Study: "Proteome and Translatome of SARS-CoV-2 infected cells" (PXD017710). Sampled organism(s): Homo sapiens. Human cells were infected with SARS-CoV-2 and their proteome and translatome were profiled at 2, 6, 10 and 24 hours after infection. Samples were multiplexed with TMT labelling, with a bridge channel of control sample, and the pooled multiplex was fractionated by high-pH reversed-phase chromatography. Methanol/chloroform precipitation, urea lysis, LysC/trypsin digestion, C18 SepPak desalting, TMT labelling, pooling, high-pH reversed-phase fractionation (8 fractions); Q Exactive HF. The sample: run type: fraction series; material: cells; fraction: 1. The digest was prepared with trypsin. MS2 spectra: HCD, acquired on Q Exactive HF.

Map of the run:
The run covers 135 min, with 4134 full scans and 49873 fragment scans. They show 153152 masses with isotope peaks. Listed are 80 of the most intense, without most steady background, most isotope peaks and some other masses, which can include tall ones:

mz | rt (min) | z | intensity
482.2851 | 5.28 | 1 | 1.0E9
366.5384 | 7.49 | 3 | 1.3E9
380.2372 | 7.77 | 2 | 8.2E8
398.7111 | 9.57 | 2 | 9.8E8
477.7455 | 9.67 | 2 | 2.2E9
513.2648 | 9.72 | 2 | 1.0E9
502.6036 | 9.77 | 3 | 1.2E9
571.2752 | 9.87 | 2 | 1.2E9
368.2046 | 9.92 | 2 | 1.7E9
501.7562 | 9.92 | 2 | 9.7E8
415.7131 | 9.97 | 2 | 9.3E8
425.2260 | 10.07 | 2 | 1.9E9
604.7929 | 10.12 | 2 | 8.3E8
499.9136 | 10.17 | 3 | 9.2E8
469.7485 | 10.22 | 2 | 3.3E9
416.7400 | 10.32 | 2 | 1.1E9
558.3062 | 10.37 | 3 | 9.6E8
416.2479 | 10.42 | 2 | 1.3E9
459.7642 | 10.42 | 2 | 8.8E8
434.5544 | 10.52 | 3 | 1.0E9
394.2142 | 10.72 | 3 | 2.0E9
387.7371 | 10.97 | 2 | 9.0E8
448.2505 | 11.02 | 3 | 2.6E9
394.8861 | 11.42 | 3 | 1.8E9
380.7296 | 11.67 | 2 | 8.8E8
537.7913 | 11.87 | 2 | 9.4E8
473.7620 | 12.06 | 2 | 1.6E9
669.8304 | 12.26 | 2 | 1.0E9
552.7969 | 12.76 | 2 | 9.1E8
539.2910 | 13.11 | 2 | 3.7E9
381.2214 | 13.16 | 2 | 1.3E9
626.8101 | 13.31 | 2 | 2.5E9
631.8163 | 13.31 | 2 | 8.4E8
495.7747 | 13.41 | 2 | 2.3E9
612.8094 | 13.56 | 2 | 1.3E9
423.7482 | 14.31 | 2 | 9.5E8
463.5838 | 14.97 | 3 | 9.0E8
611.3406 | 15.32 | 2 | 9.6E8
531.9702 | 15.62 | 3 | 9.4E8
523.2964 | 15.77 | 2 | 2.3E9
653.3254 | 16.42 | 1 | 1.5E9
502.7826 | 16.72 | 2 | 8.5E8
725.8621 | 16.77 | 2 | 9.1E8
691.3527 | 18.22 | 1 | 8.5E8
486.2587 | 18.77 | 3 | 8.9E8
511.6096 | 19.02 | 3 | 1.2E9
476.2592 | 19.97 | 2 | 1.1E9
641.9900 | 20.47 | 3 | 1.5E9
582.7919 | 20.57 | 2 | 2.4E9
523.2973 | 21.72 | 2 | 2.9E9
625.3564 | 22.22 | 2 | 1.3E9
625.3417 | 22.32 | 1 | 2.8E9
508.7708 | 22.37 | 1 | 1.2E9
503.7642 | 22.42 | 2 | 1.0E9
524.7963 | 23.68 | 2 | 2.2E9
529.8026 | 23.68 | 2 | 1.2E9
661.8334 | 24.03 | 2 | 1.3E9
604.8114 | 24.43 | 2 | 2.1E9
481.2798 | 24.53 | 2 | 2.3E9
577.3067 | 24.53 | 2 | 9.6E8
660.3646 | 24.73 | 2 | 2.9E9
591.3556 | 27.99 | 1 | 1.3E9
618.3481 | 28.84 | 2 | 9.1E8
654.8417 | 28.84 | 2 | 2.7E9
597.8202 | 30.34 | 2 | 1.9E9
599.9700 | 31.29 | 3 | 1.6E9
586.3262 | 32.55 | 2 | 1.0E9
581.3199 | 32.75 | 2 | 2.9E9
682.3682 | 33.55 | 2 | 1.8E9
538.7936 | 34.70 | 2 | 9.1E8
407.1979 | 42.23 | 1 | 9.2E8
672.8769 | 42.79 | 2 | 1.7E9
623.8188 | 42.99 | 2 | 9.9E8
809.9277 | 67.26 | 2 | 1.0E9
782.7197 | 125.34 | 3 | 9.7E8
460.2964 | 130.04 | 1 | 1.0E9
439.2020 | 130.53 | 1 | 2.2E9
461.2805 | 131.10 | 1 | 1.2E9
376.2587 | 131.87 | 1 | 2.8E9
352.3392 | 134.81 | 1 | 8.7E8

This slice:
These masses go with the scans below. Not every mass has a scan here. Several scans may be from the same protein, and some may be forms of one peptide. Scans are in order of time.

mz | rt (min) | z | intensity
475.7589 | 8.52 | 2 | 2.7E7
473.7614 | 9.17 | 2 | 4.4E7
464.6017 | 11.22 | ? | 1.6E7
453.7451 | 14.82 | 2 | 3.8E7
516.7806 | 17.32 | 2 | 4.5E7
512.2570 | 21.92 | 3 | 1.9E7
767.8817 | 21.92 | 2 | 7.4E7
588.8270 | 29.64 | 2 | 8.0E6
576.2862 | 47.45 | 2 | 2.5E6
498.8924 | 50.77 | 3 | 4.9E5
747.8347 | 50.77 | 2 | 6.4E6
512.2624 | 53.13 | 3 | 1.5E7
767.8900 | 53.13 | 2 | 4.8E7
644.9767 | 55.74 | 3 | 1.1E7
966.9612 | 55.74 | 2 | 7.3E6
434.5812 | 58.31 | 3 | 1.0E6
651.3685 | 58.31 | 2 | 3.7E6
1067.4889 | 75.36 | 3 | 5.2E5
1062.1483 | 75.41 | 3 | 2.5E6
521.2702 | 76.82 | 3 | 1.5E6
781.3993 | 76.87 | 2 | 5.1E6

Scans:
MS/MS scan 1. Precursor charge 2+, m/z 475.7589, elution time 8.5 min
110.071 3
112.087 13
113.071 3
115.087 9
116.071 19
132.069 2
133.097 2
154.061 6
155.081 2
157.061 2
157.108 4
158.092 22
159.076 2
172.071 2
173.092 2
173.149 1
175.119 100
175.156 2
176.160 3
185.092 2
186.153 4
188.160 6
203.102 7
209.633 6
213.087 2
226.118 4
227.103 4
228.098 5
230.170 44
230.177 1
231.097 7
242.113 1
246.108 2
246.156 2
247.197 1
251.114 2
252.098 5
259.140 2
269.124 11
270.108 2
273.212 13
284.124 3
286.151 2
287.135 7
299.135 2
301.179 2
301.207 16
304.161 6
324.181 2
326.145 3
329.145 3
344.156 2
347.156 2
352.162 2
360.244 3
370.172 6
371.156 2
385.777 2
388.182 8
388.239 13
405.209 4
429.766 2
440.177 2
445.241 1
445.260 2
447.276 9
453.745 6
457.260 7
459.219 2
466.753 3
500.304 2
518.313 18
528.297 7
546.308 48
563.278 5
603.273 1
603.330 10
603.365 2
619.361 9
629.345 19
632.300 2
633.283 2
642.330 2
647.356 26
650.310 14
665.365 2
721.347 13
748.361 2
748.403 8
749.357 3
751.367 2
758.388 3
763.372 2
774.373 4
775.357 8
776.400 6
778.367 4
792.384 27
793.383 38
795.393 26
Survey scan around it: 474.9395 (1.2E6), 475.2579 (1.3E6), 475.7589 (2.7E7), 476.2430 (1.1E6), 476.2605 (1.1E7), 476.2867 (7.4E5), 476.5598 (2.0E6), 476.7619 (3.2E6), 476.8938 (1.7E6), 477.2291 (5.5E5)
Assigned peaks:
112.087 → immonium R-17
155.081 → int AT-18
157.108 → y1-18
158.092 → y1-17
159.076 → int SA
173.092 → int AT
175.119 → y1
203.102 → int TE-28
213.087 → int TE-18
228.098 → int SSA-18
230.170 → whole tag
231.097 → int TE
246.108 → int SSA
273.212 → a1
286.151 → y2-18
287.135 → y2-17
301.207 → b1
304.161 → y2
347.156 → int SSAT
360.244 → a2
388.182 → y3-17
388.239 → b2
405.209 → y3
447.276 → a3
457.260 → b3-18
459.219 → y4-17
466.753 → p-18^2+
518.313 → a4
528.297 → b4-18
546.308 → b4
563.278 → y5
619.361 → a5
629.345 → b5-18
632.300 → y6-18
633.283 → y6-17
647.356 → b5
650.310 → y6
748.403 → a6
758.388 → b6-18
776.400 → b6
Sequence: [TMT6plex]-ASSATER, confident, 98%

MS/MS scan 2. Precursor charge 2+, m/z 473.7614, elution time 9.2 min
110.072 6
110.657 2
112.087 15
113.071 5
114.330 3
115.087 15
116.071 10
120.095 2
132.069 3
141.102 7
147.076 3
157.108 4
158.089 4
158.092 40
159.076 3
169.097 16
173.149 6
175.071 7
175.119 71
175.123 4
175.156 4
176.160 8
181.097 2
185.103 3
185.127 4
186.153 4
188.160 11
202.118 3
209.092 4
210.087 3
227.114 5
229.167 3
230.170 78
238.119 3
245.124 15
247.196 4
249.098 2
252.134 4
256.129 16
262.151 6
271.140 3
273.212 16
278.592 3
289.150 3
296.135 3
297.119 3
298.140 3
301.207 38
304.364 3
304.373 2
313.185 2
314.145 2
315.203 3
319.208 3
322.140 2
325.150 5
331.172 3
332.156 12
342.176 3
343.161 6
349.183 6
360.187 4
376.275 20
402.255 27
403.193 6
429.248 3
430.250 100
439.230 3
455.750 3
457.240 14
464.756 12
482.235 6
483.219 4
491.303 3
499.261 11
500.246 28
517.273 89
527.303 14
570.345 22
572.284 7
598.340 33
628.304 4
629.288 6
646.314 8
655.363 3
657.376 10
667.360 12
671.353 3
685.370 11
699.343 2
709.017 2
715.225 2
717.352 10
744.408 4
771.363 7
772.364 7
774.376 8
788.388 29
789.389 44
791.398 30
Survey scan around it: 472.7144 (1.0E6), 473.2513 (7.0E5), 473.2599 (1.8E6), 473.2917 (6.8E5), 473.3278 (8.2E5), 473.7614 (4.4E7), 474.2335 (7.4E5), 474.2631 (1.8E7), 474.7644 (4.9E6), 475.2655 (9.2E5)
Assigned peaks:
112.087 → immonium R-17
141.102 → int PA-28
147.076 → int SS-28
157.108 → y1-18
158.092 → y1-17
159.076 → int AS
169.097 → int PA
175.071 → int SS
175.119 → y1
230.170 → whole tag
238.119 → int PAS-18
245.124 → y2-17
256.129 → int PAS
262.151 → y2
273.212 → a1
298.140 → int EPA
301.207 → b1
331.172 → y3-18
332.156 → y3-17
343.161 → int PASS
349.183 → y3
402.255 → a2
403.193 → y4-17
430.250 → b2
464.756 → p-18^2+
499.261 → y5-18
500.246 → y5-17
517.273 → y5
527.303 → b3
570.345 → a4
598.340 → b4
628.304 → y6-18
629.288 → y6-17
646.314 → y6
657.376 → a5
667.360 → b5-18
685.370 → b5
Sequence: [TMT6plex]-AEPASSR, confident, 99%

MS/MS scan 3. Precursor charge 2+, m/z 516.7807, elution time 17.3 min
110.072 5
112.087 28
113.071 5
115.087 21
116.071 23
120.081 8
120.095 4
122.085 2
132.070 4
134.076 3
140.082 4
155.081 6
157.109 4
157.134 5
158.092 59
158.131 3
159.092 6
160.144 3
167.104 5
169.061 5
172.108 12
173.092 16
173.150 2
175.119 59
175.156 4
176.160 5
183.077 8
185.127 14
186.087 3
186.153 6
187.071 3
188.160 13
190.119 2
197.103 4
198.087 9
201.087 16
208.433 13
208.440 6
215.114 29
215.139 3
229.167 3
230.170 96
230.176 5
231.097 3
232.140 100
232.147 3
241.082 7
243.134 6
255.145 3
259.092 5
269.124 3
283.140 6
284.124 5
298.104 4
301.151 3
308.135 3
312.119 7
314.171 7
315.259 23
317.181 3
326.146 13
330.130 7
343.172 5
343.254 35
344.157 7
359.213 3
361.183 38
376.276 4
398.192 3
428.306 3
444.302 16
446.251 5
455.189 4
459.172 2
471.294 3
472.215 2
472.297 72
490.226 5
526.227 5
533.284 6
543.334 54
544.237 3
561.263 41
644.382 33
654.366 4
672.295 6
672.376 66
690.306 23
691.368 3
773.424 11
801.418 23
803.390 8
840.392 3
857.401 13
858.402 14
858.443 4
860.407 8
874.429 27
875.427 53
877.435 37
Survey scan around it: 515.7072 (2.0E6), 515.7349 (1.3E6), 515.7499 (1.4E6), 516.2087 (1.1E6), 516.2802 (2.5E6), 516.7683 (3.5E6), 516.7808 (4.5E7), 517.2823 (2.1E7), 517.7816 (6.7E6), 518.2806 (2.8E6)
Assigned peaks:
112.087 → immonium R-17
157.109 → y1-18
158.092 → y1-17
169.061 → int EG-18
173.092 → int EA-28
175.119 → y1
183.077 → int EA-18
187.071 → int EG
201.087 → int EA
215.114 → y2-17
230.170 → whole tag
231.097 → int EE-28
232.140 → y2
241.082 → int EE-18
259.092 → int EE
312.119 → int EAE-18
315.259 → a1
330.130 → int EAE
343.172 → y3-18
343.254 → b1
344.157 → y3-17
361.183 → y3
444.302 → a2
459.172 → int EAEE
472.215 → y4-18
472.297 → b2
490.226 → y4
543.334 → b3
544.237 → y5-17
561.263 → y5
644.382 → a4
654.366 → b4-18
672.295 → y6-18
672.376 → b4
690.306 → y6
773.424 → a5
801.418 → b5
858.443 → b6
Sequence: [TMT6plex]-LEAEEGR, confident, 99%

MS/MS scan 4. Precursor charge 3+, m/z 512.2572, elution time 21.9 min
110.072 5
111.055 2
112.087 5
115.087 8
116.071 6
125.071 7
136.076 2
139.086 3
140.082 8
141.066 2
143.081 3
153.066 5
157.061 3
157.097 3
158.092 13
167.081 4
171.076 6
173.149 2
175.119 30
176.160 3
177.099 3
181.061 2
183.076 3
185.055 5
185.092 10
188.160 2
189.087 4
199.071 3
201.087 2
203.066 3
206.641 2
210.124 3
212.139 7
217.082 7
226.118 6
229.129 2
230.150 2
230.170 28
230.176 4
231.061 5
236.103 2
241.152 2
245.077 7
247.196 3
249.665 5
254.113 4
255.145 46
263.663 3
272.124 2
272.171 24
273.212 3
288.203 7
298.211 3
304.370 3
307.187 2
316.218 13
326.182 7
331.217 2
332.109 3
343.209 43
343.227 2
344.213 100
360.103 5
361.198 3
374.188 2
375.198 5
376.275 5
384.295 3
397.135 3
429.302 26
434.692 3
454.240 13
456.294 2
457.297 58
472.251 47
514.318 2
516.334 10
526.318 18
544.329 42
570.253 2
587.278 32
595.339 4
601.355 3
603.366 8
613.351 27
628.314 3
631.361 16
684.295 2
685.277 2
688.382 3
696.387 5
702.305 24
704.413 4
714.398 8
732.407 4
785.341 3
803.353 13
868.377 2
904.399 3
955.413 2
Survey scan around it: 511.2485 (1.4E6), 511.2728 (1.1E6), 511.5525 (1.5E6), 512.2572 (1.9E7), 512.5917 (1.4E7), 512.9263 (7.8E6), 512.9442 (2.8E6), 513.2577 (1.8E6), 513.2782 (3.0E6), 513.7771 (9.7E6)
Assigned peaks:
112.087 → immonium R-17
158.092 → y1-17
171.076 → int ST-18
175.119 → y1
183.076 → int EA-18
189.087 → int ST
199.071 → int TD-18
201.087 → int EA
203.066 → int DD-28
217.082 → int TD
230.170 → whole tag
231.061 → int DD
245.077 → int DE
255.145 → y2-17
272.171 → y2
316.218 → a1
326.182 → y3-17
332.109 → int TDD
343.209 → y3
344.213 → b1
360.103 → int DDE
429.302 → a2
454.240 → y4-18
457.297 → b2
472.251 → y4
516.334 → a3
526.318 → b3-18
544.329 → b3
570.253 → y5-17
587.278 → y5
603.366 → a4
613.351 → b4-18
631.361 → b4
684.295 → y6-18
685.277 → y6-17
702.305 → y6
704.413 → a5
714.398 → b5-18
732.407 → b5
785.341 → y7-18
803.353 → y7
904.399 → y8
Sequence: [TMT6plex]-NLSSTTDDEAPR, confident, 99%

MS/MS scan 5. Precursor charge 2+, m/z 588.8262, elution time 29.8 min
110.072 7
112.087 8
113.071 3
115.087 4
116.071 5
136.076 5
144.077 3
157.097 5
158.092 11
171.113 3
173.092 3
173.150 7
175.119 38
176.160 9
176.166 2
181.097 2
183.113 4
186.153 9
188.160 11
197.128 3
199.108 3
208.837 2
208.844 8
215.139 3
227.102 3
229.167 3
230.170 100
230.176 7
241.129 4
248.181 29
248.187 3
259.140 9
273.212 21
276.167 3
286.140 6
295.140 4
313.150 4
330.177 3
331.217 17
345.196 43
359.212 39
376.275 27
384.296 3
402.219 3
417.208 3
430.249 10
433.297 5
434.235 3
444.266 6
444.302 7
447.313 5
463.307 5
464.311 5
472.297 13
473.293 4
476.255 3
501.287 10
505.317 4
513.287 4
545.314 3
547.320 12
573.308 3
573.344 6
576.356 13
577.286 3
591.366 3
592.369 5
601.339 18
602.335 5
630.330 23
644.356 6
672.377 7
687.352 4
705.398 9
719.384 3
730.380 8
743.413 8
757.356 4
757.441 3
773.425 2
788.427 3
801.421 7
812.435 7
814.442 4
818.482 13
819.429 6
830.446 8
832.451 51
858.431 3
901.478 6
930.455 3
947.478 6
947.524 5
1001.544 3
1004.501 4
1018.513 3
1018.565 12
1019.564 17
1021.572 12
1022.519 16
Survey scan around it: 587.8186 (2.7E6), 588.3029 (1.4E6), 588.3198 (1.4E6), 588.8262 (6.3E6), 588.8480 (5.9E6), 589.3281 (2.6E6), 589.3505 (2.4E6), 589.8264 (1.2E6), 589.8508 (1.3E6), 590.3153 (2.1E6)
Assigned peaks:
112.087 → immonium R-17
158.092 → y1-17
175.119 → y1
230.170 → whole tag
259.140 → y2-17
276.167 → y2
286.140 → int GVE
330.177 → y3-17
345.196 → b1
402.219 → b2
417.208 → y4-17
434.235 → y4
473.293 → a3
501.287 → b3
547.320 → y5
602.335 → a4
630.330 → b4
743.413 → b5
812.435 → b6-18
814.442 → y8-18
830.446 → b6
832.451 → y8
901.478 → b7
Sequence: [TMT6plex]-N[Deamidated]GVELSATR, confident, 99%

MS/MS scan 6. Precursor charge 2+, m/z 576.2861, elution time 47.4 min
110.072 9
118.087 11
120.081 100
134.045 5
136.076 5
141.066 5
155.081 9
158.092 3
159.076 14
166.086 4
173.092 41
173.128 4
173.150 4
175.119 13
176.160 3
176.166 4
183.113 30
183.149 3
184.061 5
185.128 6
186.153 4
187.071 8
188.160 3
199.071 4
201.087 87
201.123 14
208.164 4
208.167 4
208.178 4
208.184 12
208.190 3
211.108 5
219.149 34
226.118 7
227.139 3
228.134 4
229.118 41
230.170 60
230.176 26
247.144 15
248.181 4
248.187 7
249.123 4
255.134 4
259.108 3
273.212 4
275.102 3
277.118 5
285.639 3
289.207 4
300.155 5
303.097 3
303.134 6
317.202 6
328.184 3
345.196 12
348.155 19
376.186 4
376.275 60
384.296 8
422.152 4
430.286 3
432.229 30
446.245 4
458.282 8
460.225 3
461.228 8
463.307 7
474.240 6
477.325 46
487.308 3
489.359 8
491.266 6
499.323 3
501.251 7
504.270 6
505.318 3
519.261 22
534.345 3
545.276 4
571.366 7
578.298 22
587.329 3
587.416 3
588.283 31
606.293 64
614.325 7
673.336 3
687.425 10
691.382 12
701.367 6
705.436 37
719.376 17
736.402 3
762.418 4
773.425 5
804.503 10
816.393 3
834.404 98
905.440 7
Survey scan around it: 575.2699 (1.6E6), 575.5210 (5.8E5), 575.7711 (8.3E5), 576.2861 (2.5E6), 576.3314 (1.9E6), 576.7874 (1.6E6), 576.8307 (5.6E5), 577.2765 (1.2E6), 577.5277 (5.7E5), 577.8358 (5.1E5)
Assigned peaks:
118.087 → y1
229.118 → y2-18
230.170 → whole tag
289.207 → a1
300.155 → y3-18
317.202 → b1
432.229 → b2
491.266 → a3
501.251 → b3-18
519.261 → b3
578.298 → a4
588.283 → b4-18
606.293 → b4
691.382 → a5
701.367 → b5-18
719.376 → b5
816.393 → b6-18
834.404 → b6
905.440 → b7
Sequence: [TMT6plex]-SDSSLDAEV, confident, 99%

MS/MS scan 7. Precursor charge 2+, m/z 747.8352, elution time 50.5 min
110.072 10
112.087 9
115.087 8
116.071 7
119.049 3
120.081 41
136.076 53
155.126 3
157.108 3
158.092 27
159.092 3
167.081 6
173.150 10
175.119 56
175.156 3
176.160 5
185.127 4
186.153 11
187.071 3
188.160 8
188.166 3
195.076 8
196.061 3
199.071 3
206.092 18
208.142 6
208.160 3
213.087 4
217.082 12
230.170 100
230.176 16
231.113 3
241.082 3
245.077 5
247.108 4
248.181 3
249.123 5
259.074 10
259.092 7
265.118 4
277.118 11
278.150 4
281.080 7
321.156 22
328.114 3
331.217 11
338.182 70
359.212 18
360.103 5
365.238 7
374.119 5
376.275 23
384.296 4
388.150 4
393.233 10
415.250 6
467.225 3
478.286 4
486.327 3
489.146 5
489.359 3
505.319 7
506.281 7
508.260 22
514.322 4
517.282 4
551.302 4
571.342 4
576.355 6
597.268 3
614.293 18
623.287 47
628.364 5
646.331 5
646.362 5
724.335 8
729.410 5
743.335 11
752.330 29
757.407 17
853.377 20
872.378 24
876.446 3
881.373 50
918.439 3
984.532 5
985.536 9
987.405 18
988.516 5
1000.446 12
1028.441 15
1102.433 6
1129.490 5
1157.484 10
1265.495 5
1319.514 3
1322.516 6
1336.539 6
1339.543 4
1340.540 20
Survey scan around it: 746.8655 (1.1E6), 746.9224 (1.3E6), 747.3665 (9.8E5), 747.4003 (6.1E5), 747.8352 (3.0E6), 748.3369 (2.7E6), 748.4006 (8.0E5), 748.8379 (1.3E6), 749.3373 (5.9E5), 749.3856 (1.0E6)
Assigned peaks:
112.087 → immonium R-17
120.081 → immonium F
136.076 → immonium Y
157.108 → y1-18
158.092 → y1-17
175.119 → y1
217.082 → int DE-28
230.170 → whole tag
241.082 → int EE-18
245.077 → int DE
249.123 → int EF-28
259.092 → int EE
277.118 → int EF
321.156 → y2-17
338.182 → y2
360.103 → int DDE
365.238 → a1
374.119 → int DEE
393.233 → b1
467.225 → y3
489.146 → int DDEE
508.260 → b2
597.268 → y4-17
614.293 → y4
623.287 → b3
724.335 → a4
743.335 → y5
752.330 → b4
853.377 → a5
872.378 → y6
881.373 → b5
987.405 → y7
1000.446 → a6
1028.441 → b6
1102.433 → y8
1129.490 → a7
1157.484 → b7
Sequence: [TMT6plex]-YDDEEFEYR, confident, 99%

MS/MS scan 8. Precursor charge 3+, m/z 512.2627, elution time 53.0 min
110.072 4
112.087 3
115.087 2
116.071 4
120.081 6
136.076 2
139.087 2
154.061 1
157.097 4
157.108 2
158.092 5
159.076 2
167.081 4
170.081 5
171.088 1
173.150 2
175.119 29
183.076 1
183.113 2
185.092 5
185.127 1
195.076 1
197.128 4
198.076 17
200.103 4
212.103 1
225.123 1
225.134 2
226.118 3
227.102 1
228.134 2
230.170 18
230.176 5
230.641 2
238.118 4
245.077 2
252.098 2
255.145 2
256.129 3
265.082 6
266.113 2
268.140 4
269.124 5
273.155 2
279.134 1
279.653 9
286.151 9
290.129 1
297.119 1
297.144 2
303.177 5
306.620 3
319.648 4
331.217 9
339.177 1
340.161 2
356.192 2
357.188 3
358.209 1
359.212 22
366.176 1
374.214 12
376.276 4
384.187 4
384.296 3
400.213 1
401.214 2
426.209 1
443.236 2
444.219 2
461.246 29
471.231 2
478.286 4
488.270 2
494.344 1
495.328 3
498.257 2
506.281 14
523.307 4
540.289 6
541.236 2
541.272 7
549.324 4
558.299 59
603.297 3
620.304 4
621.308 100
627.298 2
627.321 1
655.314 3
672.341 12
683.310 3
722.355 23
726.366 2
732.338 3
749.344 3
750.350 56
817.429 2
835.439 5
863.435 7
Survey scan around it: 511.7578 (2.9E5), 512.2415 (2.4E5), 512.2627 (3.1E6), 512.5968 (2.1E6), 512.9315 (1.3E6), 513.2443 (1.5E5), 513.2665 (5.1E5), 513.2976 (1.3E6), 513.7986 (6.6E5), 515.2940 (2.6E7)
Assigned peaks:
112.087 → immonium R-17
120.081 → immonium F
157.097 → int PS-28
157.108 → y1-18
158.092 → y1-17
159.076 → int SA
167.081 → int PS-18
175.119 → y1
185.092 → int PS
200.103 → int AQ
212.103 → int NP
228.134 → int LN
230.170 → whole tag
238.118 → int PSA-18
245.077 → int DE
256.129 → int PSA
279.653 → y5^2+
286.151 → y2-17
303.177 → y2
331.217 → a1
357.188 → y3-17
359.212 → b1
374.214 → y3
384.187 → int PSAQ
443.236 → y4-18
444.219 → y4-17
461.246 → y4
478.286 → a2
488.270 → b2-18
506.281 → b2
540.289 → y5-18
541.272 → y5-17
558.299 → y5
603.297 → b3-18
621.308 → b3
655.314 → y6-17
672.341 → y6
722.355 → a4
732.338 → b4-18
750.350 → b4
835.439 → a5
863.435 → b5
Sequence: [TMT6plex]-EFDELNPSAQR, confident, 99%

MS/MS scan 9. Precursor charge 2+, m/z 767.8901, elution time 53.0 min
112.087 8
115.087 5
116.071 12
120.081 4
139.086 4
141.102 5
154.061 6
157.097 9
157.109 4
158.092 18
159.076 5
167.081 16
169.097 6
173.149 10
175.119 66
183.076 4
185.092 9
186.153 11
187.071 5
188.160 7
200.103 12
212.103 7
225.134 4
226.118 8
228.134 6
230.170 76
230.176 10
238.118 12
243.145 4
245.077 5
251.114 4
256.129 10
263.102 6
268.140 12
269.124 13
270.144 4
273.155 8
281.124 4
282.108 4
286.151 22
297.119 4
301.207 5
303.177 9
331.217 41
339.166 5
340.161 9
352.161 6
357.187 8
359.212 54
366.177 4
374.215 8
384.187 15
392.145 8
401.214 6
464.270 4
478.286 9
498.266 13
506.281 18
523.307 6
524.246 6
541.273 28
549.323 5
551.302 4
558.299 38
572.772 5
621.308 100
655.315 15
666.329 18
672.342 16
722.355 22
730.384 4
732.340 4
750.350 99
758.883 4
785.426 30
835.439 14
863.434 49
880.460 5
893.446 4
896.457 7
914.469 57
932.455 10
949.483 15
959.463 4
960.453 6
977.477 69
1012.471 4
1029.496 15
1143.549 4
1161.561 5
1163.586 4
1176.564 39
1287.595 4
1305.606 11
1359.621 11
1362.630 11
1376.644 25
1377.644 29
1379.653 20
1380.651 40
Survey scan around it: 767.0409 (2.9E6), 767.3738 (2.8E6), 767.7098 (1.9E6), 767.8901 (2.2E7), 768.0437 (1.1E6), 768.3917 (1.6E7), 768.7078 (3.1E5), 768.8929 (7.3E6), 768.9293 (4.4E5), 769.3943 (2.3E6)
The same neutral mass as scan 8, at another charge and at about the same time. Shared peaks include that scan's b3, b4, b5, y1, y2, y3, y5 and y6.
Assigned peaks:
112.087 → immonium R-17
120.081 → immonium F
157.097 → int PS-28
157.109 → y1-18
158.092 → y1-17
159.076 → int SA
167.081 → int PS-18
175.119 → y1
185.092 → int PS
200.103 → int AQ
212.103 → int NP
228.134 → int LN
230.170 → whole tag
238.118 → int PSA-18
245.077 → int DE
256.129 → int PSA
263.102 → int FD
286.151 → y2-17
303.177 → y2
331.217 → a1
357.187 → y3-17
359.212 → b1
374.215 → y3
384.187 → int PSAQ
392.145 → int FDE
478.286 → a2
506.281 → b2
541.273 → y5-17
558.299 → y5
621.308 → b3
655.315 → y6-17
672.342 → y6
722.355 → a4
732.340 → b4-18
750.350 → b4
758.883 → p-18^2+
785.426 → y7
835.439 → a5
863.434 → b5
896.457 → y8-18
914.469 → y8
949.483 → a6
959.463 → b6-18
960.453 → b6-17
977.477 → b6
1012.471 → y9-17
1029.496 → y9
1143.549 → b8-18
1161.561 → b8
1176.564 → y10
Sequence: [TMT6plex]-EFDELNPSAQR, confident, 99%

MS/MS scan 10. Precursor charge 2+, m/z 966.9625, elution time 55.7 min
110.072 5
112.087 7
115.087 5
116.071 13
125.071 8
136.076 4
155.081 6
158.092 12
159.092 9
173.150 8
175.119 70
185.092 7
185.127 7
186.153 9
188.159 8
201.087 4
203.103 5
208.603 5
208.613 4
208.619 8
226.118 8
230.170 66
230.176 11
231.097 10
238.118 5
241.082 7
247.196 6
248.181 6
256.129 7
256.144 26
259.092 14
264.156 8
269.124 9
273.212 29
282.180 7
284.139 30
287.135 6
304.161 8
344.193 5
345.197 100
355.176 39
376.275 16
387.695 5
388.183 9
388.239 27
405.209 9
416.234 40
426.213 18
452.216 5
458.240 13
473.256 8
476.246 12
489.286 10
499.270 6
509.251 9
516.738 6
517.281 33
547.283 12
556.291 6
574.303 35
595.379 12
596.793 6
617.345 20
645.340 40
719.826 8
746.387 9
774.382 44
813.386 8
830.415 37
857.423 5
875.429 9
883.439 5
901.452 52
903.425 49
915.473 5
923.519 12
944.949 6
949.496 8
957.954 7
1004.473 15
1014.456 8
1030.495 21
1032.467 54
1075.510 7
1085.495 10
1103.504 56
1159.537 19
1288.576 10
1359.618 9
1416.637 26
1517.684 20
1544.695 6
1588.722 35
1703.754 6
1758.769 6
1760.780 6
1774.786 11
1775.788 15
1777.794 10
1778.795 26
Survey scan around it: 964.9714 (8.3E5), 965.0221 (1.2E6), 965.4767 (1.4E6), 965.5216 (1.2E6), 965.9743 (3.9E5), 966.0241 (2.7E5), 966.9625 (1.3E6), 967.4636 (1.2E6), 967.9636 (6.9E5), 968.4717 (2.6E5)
Assigned peaks:
112.087 → immonium R-17
158.092 → y1-17
159.092 → immonium W
175.119 → y1
201.087 → int AE
203.103 → int TE-28
230.170 → whole tag
231.097 → int TE
241.082 → int EE-18
256.144 → int PW-28
259.092 → int EE
284.139 → int PW
287.135 → y2-17
304.161 → y2
345.197 → b1
355.176 → int APW
388.183 → y3-17
388.239 → a2
405.209 → y3
416.234 → b2
426.213 → int APWA
458.240 → y4-18
476.246 → y4
489.286 → a3
499.270 → b3-18
517.281 → b3
547.283 → y5
556.291 → b4-18
574.303 → b4
617.345 → a5
645.340 → b5
746.387 → a6
774.382 → b6
813.386 → y7-17
830.415 → y7
875.429 → a7
883.439 → y8-18
901.452 → y8
903.425 → b7
957.954 → p-18^2+
1004.473 → a8
1014.456 → b8-18
1030.495 → y9
1032.467 → b8
1075.510 → a9
1085.495 → b9-18
1103.504 → b9
1159.537 → y10
1288.576 → y11
1359.618 → y12
1416.637 → y13
1517.684 → y14
1588.722 → y15
Sequence: [TMT6plex]-DATGAEEEAPWAATER, confident, 99%

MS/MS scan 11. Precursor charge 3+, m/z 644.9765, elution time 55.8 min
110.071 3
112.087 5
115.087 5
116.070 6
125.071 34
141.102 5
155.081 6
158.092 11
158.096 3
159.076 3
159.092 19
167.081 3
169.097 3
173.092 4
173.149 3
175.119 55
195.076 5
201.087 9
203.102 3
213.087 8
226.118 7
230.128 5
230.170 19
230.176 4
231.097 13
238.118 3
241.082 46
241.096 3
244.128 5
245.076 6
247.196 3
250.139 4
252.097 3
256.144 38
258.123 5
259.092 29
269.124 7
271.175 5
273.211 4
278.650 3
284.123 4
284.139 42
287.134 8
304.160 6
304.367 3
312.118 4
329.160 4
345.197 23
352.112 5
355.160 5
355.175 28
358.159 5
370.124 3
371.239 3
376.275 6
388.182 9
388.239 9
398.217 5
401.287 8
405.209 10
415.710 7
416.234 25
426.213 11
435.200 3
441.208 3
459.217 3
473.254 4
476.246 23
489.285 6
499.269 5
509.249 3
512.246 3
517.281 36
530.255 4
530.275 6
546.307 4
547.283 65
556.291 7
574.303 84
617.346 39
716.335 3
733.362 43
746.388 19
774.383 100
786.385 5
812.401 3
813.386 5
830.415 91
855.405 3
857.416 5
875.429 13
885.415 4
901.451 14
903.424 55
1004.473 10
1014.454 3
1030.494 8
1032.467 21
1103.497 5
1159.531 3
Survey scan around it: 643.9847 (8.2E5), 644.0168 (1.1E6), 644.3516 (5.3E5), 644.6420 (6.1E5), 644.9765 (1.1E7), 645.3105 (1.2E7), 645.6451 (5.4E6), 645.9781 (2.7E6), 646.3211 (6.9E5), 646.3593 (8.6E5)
Same neutral mass as scan 10, at another charge and at about the same time. Recurring here: that scan's y2, y3, y4, y5, y7, y8, y9 and y10.
Assigned peaks:
112.087 → immonium R-17
141.102 → int AP-28
155.081 → int AT-18
158.092 → y1-17
159.076 → int TG
159.092 → immonium W
169.097 → int AP
173.092 → int AT
175.119 → y1
201.087 → int AE
203.102 → int TE-28
213.087 → int TE-18
226.118 → int AAT-18
230.128 → int WA-28
230.170 → whole tag
231.097 → int TE
241.082 → int EE-18
244.128 → int AAT
256.144 → int PW-28
258.123 → int WA
259.092 → int EE
284.139 → int PW
287.134 → y2-17
304.160 → y2
329.160 → int WAA
345.197 → b1
355.175 → int APW
388.182 → y3-17
388.239 → a2
405.209 → y3
415.710 → y7^2+
416.234 → b2
426.213 → int APWA
459.217 → y4-17
476.246 → y4
489.285 → a3
499.269 → b3-18
517.281 → b3
530.255 → y5-17
546.307 → a4
547.283 → y5
556.291 → b4-18
574.303 → b4
716.335 → y6-17
733.362 → y6
746.388 → a6
774.383 → b6
812.401 → y7-18
813.386 → y7-17
830.415 → y7
875.429 → a7
885.415 → b7-18
901.451 → y8
903.424 → b7
1004.473 → a8
1014.454 → b8-18
1030.494 → y9
1032.467 → b8
1103.497 → b9
1159.531 → y10
Sequence: [TMT6plex]-DATGAEEEAPWAATER, confident, 99%

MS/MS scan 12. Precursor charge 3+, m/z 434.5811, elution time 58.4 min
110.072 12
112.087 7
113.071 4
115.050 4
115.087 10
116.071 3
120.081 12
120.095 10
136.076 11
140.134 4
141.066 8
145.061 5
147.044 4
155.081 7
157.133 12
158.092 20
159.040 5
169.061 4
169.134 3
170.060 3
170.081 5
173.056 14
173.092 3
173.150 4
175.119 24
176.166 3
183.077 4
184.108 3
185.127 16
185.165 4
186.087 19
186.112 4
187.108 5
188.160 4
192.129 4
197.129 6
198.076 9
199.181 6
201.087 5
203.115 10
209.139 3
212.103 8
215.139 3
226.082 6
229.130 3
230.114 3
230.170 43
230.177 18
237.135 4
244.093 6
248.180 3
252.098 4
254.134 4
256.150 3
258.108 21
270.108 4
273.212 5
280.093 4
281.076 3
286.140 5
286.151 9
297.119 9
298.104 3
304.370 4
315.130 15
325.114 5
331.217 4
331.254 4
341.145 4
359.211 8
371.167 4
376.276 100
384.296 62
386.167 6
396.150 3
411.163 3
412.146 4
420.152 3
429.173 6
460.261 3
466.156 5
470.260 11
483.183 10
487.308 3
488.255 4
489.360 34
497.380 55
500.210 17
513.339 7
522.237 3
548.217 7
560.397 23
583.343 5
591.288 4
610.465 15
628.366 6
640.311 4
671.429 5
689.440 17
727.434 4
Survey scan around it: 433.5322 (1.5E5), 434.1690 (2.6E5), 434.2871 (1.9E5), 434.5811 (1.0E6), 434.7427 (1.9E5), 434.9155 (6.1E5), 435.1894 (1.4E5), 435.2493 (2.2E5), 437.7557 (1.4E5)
Assigned peaks:
158.092 → a2
169.061 → b2-17
186.087 → b2
230.170 → whole tag
297.119 → b3-18
298.104 → b3-17
315.130 → b3
376.276 → y1
386.167 → int AENA
411.163 → b4-18
412.146 → b4-17
429.173 → b4
483.183 → b5-17
489.360 → y2
500.210 → b5
560.397 → y3
671.429 → y4-18
689.440 → y4
Sequence: NAENAIEALK[TMT6plex], confident, 99%

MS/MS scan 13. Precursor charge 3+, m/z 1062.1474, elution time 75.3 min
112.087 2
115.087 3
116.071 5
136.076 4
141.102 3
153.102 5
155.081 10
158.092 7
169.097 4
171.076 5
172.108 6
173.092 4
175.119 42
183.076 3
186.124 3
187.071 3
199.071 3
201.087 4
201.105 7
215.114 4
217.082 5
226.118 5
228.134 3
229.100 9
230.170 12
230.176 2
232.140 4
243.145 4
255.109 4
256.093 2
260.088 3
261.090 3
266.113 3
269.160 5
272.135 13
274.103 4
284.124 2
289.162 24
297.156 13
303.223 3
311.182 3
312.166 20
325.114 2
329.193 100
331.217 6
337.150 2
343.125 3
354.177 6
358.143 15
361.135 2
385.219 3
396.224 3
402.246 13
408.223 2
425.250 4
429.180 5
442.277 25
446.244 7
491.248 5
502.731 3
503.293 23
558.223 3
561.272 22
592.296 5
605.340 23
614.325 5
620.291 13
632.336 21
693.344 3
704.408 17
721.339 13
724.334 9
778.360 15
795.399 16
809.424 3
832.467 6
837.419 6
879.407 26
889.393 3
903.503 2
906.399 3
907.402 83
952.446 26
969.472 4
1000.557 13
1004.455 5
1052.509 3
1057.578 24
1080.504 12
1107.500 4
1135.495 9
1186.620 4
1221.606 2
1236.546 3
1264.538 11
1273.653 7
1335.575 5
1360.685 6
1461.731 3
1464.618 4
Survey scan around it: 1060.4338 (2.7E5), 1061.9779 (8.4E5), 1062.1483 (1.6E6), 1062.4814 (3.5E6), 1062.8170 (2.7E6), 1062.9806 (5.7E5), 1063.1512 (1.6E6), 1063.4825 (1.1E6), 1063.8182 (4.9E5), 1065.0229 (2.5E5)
Assigned peaks:
112.087 → immonium R-17
136.076 → immonium Y
141.102 → int PA-28
155.081 → int GP
158.092 → y1-17
169.097 → int PA
173.092 → int EA-28
175.119 → y1
183.076 → int EA-18
187.071 → int GE
199.071 → int ES-18
201.087 → int EA
201.105 → int PM-28
215.114 → y2-17
217.082 → int ES
226.118 → int GPA
228.134 → int QV
229.100 → int PM
230.170 → whole tag
232.140 → y2
256.093 → int ESG-18
260.088 → int SGD
261.090 → int ME
266.113 → int GEP-18
274.103 → int ESG
284.124 → int GEP
297.156 → int PAQ
303.223 → a1
311.182 → y3-18
312.166 → y3-17
329.193 → y3
331.217 → b1
354.177 → int GPAQ
358.143 → int EPM
361.135 → int SGDT
396.224 → int PAQV
408.223 → y7-17^2+
425.250 → y4-17
429.180 → int PMEA
442.277 → y4
491.248 → b2
558.223 → int PMEAE
592.296 → a3
605.340 → y5
620.291 → b3
693.344 → a4
704.408 → y6
721.339 → b4
778.360 → b5
832.467 → y7
879.407 → a6
889.393 → b6-18
903.503 → y8
907.402 → b6
1000.557 → y9
1004.455 → b7
1057.578 → y10
1107.500 → a8
1135.495 → b8
1186.620 → y11
1236.546 → a9
1264.538 → b9
1273.653 → y12
1335.575 → b10
1360.685 → y13
1461.731 → y14
1464.618 → b11
Sequence: [TMT6plex]-TC[Carbamidomethyl]ETGEPMEAESGDTSSEGPAQVYLPGR, confident, 99%

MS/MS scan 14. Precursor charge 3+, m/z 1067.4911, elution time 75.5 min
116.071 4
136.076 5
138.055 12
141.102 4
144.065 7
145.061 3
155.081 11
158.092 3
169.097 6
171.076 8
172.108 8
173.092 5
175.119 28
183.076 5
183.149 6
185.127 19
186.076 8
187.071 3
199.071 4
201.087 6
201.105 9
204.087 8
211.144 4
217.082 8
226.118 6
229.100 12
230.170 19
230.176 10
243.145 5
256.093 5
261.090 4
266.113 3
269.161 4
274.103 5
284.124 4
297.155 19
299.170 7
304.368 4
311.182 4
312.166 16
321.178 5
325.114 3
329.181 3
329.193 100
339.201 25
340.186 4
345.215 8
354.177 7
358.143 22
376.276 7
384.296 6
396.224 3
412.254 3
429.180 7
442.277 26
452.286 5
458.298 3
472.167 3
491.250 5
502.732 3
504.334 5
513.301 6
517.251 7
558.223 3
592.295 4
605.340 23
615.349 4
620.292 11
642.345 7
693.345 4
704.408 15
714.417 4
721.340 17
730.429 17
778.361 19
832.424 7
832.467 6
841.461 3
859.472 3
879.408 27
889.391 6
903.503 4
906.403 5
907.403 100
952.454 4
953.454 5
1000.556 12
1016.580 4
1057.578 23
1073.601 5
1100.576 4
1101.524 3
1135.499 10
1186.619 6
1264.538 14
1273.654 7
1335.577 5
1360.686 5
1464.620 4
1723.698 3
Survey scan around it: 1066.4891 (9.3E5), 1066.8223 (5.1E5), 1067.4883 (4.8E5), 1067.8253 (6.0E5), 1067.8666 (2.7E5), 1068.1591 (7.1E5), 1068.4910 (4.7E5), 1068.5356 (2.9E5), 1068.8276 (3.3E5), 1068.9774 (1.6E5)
Against scan 13, this peptide measures about 16.03 Da heavier. Shared peaks include that scan's y6, y7, y8, y9, y10, y11, y12 and y13.
Assigned peaks:
136.076 → immonium Y
141.102 → int PA-28
145.061 → int SG
155.081 → int GP
158.092 → y1-17
169.097 → int PA
173.092 → int EA-28
175.119 → y1
183.076 → int EA-18
183.149 → int LP-28
187.071 → int GE
199.071 → int ES-18
201.087 → int EA
211.144 → int LP
217.082 → int ES
226.118 → int GPA
230.170 → whole tag
256.093 → int ESG-18
266.113 → int GEP-18
274.103 → int ESG
284.124 → int GEP
297.155 → int PAQ
299.170 → int AQV
311.182 → y3-18
312.166 → y3-17
329.193 → y3
354.177 → int GPAQ
396.224 → int PAQV
442.277 → y4
491.250 → b2
592.295 → a3
605.340 → y5
620.292 → b3
693.345 → a4
704.408 → y6
721.340 → b4
778.361 → b5
832.467 → y7
879.408 → a6
889.391 → b6-18
903.503 → y8
907.403 → b6
1000.556 → y9
1057.578 → y10
1186.619 → y11
1273.654 → y12
1360.686 → y13
Sequence: [TMT6plex]-TC[Carbamidomethyl]ETGEPM[Oxidation]EAESGDTSSEGPAQVYLPGR, fairly confident, 90%

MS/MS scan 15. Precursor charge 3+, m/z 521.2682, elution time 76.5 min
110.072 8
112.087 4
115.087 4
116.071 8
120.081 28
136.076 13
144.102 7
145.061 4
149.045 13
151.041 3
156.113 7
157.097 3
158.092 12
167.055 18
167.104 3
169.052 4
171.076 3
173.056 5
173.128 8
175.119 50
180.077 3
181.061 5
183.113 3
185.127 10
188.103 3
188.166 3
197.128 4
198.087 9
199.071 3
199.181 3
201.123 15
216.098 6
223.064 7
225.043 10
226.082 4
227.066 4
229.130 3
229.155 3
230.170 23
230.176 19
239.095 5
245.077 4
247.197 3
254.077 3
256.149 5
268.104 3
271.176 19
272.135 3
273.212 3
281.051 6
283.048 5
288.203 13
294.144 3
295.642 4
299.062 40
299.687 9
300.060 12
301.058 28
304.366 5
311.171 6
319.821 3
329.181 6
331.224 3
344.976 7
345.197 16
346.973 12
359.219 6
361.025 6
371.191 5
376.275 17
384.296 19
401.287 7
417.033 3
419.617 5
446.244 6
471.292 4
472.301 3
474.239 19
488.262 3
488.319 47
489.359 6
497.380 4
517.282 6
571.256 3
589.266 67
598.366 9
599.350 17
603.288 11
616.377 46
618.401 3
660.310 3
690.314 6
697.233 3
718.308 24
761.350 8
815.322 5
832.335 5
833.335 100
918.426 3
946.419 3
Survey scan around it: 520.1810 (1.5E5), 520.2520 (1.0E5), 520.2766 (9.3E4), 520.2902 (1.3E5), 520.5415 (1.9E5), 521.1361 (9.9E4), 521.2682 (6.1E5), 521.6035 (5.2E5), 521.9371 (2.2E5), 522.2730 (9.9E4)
Assigned peaks:
112.087 → immonium R-17
158.092 → y1-17
173.128 → int SI-28
175.119 → y1
183.113 → int SI-18
188.103 → int QS-28
198.087 → int QS-18
201.123 → int SI
216.098 → int QS
227.066 → int ED-18
230.170 → whole tag
245.077 → int ED
271.176 → y2-17
288.203 → y2
299.687 → y5-18^2+
311.171 → int IQS-18
329.181 → int IQS
345.197 → b1
401.287 → y3
446.244 → a2
471.292 → y4-17
474.239 → b2
488.319 → y4
571.256 → b3-18
589.266 → b3
598.366 → y5-18
599.350 → y5-17
616.377 → y5
690.314 → a4
718.308 → b4
815.322 → b5-18
833.335 → b5
918.426 → a6
946.419 → b6
Sequence: [TMT6plex]-DEDEDIQSILR, confident, 99%

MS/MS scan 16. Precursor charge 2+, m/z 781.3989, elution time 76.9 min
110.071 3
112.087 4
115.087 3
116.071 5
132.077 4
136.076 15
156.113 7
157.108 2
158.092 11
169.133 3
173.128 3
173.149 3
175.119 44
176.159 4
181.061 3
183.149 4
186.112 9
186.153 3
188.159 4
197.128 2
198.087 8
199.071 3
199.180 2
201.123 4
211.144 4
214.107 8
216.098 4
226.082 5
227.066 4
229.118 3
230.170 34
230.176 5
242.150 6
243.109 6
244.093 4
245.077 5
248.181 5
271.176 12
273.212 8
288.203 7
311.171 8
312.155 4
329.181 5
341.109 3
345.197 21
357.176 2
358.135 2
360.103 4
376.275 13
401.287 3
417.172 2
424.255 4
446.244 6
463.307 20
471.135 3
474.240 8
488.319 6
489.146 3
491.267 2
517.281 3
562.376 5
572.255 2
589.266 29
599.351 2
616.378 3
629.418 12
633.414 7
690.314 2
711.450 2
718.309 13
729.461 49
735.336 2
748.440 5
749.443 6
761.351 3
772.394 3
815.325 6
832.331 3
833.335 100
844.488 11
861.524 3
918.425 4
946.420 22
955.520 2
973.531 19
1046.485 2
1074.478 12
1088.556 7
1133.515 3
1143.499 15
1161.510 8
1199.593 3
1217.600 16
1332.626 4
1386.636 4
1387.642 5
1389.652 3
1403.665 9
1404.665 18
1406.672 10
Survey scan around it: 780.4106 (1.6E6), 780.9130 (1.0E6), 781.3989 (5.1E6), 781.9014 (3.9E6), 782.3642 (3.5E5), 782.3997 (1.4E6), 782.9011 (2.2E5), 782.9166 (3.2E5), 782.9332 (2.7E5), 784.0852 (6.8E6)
The same neutral mass as scan 15, in a different charge state and at about the same time. Recurring here: scan 15's b4, b5, b6, y1, y2, y3, y4 and y5.
Assigned peaks:
112.087 → immonium R-17
157.108 → y1-18
158.092 → y1-17
173.128 → int SI-28
175.119 → y1
198.087 → int QS-18
201.123 → int SI
216.098 → int QS
227.066 → int ED-18
229.118 → int DI
230.170 → whole tag
242.150 → int IQ
245.077 → int ED
271.176 → y2-17
288.203 → y2
311.171 → int IQS-18
329.181 → int IQS
345.197 → b1
357.176 → int DIQ
360.103 → int DED
401.287 → y3
446.244 → a2
474.240 → b2
488.319 → y4
489.146 → int EDED
589.266 → b3
599.351 → y5-17
616.378 → y5
690.314 → a4
711.450 → y6-18
718.309 → b4
729.461 → y6
772.394 → p-18^2+
815.325 → b5-18
833.335 → b5
844.488 → y7
918.425 → a6
946.420 → b6
955.520 → y8-18
973.531 → y8
1046.485 → a7
1074.478 → b7
1088.556 → y9
1133.515 → a8
1143.499 → b8-18
1161.510 → b8
1199.593 → y10-18
1217.600 → y10
Sequence: [TMT6plex]-DEDEDIQSILR, confident, 99%

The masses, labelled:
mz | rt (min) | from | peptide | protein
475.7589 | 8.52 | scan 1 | [TMT6plex]-ASSATER | LAD1 (or a close relative)
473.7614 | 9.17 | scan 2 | [TMT6plex]-AEPASSR | LAD1
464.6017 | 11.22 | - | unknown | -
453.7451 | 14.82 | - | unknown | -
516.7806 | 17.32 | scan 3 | [TMT6plex]-LEAEEGR | LAD1
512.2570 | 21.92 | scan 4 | [TMT6plex]-NLSSTTDDEAPR | LAD1
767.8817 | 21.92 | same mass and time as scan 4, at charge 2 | [TMT6plex]-NLSSTTDDEAPR | LAD1
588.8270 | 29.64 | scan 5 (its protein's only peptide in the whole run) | [TMT6plex]-N[Deamidated]GVELSATR | NPTN (rests on one peptide)
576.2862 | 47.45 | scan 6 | [TMT6plex]-SDSSLDAEV | LAD1
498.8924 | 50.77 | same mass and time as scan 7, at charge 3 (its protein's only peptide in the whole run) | [TMT6plex]-YDDEEFEYR | CKS1B (rests on one peptide)
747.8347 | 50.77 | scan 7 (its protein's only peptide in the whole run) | [TMT6plex]-YDDEEFEYR | CKS1B (rests on one peptide)
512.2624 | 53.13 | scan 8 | [TMT6plex]-EFDELNPSAQR | ATP2A2
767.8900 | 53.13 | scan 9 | [TMT6plex]-EFDELNPSAQR | ATP2A2
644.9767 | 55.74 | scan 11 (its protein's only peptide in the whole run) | [TMT6plex]-DATGAEEEAPWAATER | MCAT (rests on one peptide)
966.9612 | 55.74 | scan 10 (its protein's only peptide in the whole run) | [TMT6plex]-DATGAEEEAPWAATER | MCAT (rests on one peptide)
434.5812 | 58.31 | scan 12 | NAENAIEALK[TMT6plex] | ATP2A2 (or a close relative)
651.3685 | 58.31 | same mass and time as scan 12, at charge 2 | NAENAIEALK[TMT6plex] | ATP2A2 (or a close relative)
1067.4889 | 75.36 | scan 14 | [TMT6plex]-TC[Carbamidomethyl]ETGEPM[Oxidation]EAESGDTSSEGPAQVYLPGR | GRWD1
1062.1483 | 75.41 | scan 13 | [TMT6plex]-TC[Carbamidomethyl]ETGEPMEAESGDTSSEGPAQVYLPGR | GRWD1
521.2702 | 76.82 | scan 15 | [TMT6plex]-DEDEDIQSILR | LAD1
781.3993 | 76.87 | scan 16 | [TMT6plex]-DEDEDIQSILR | LAD1

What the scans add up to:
- Scans 1, 2, 3, 4, 6, 15 and 16: 6 peptides of Ladinin-1 (LAD1, O00515). These scans cover residues 36-47, 80-90, 113-119, 455-461, 496-502 and 509-517 of its 517 residues. 1 of the peptides could also come from a close relative.
- Scans 8, 9 and 12: 2 peptides of Sarcoplasmic/endoplasmic reticulum calcium ATPase 2 (ATP2A2, P16615). These scans cover residues 111-120 and 656-666 of its 1042 residues. 1 of the peptides could also come from a close relative.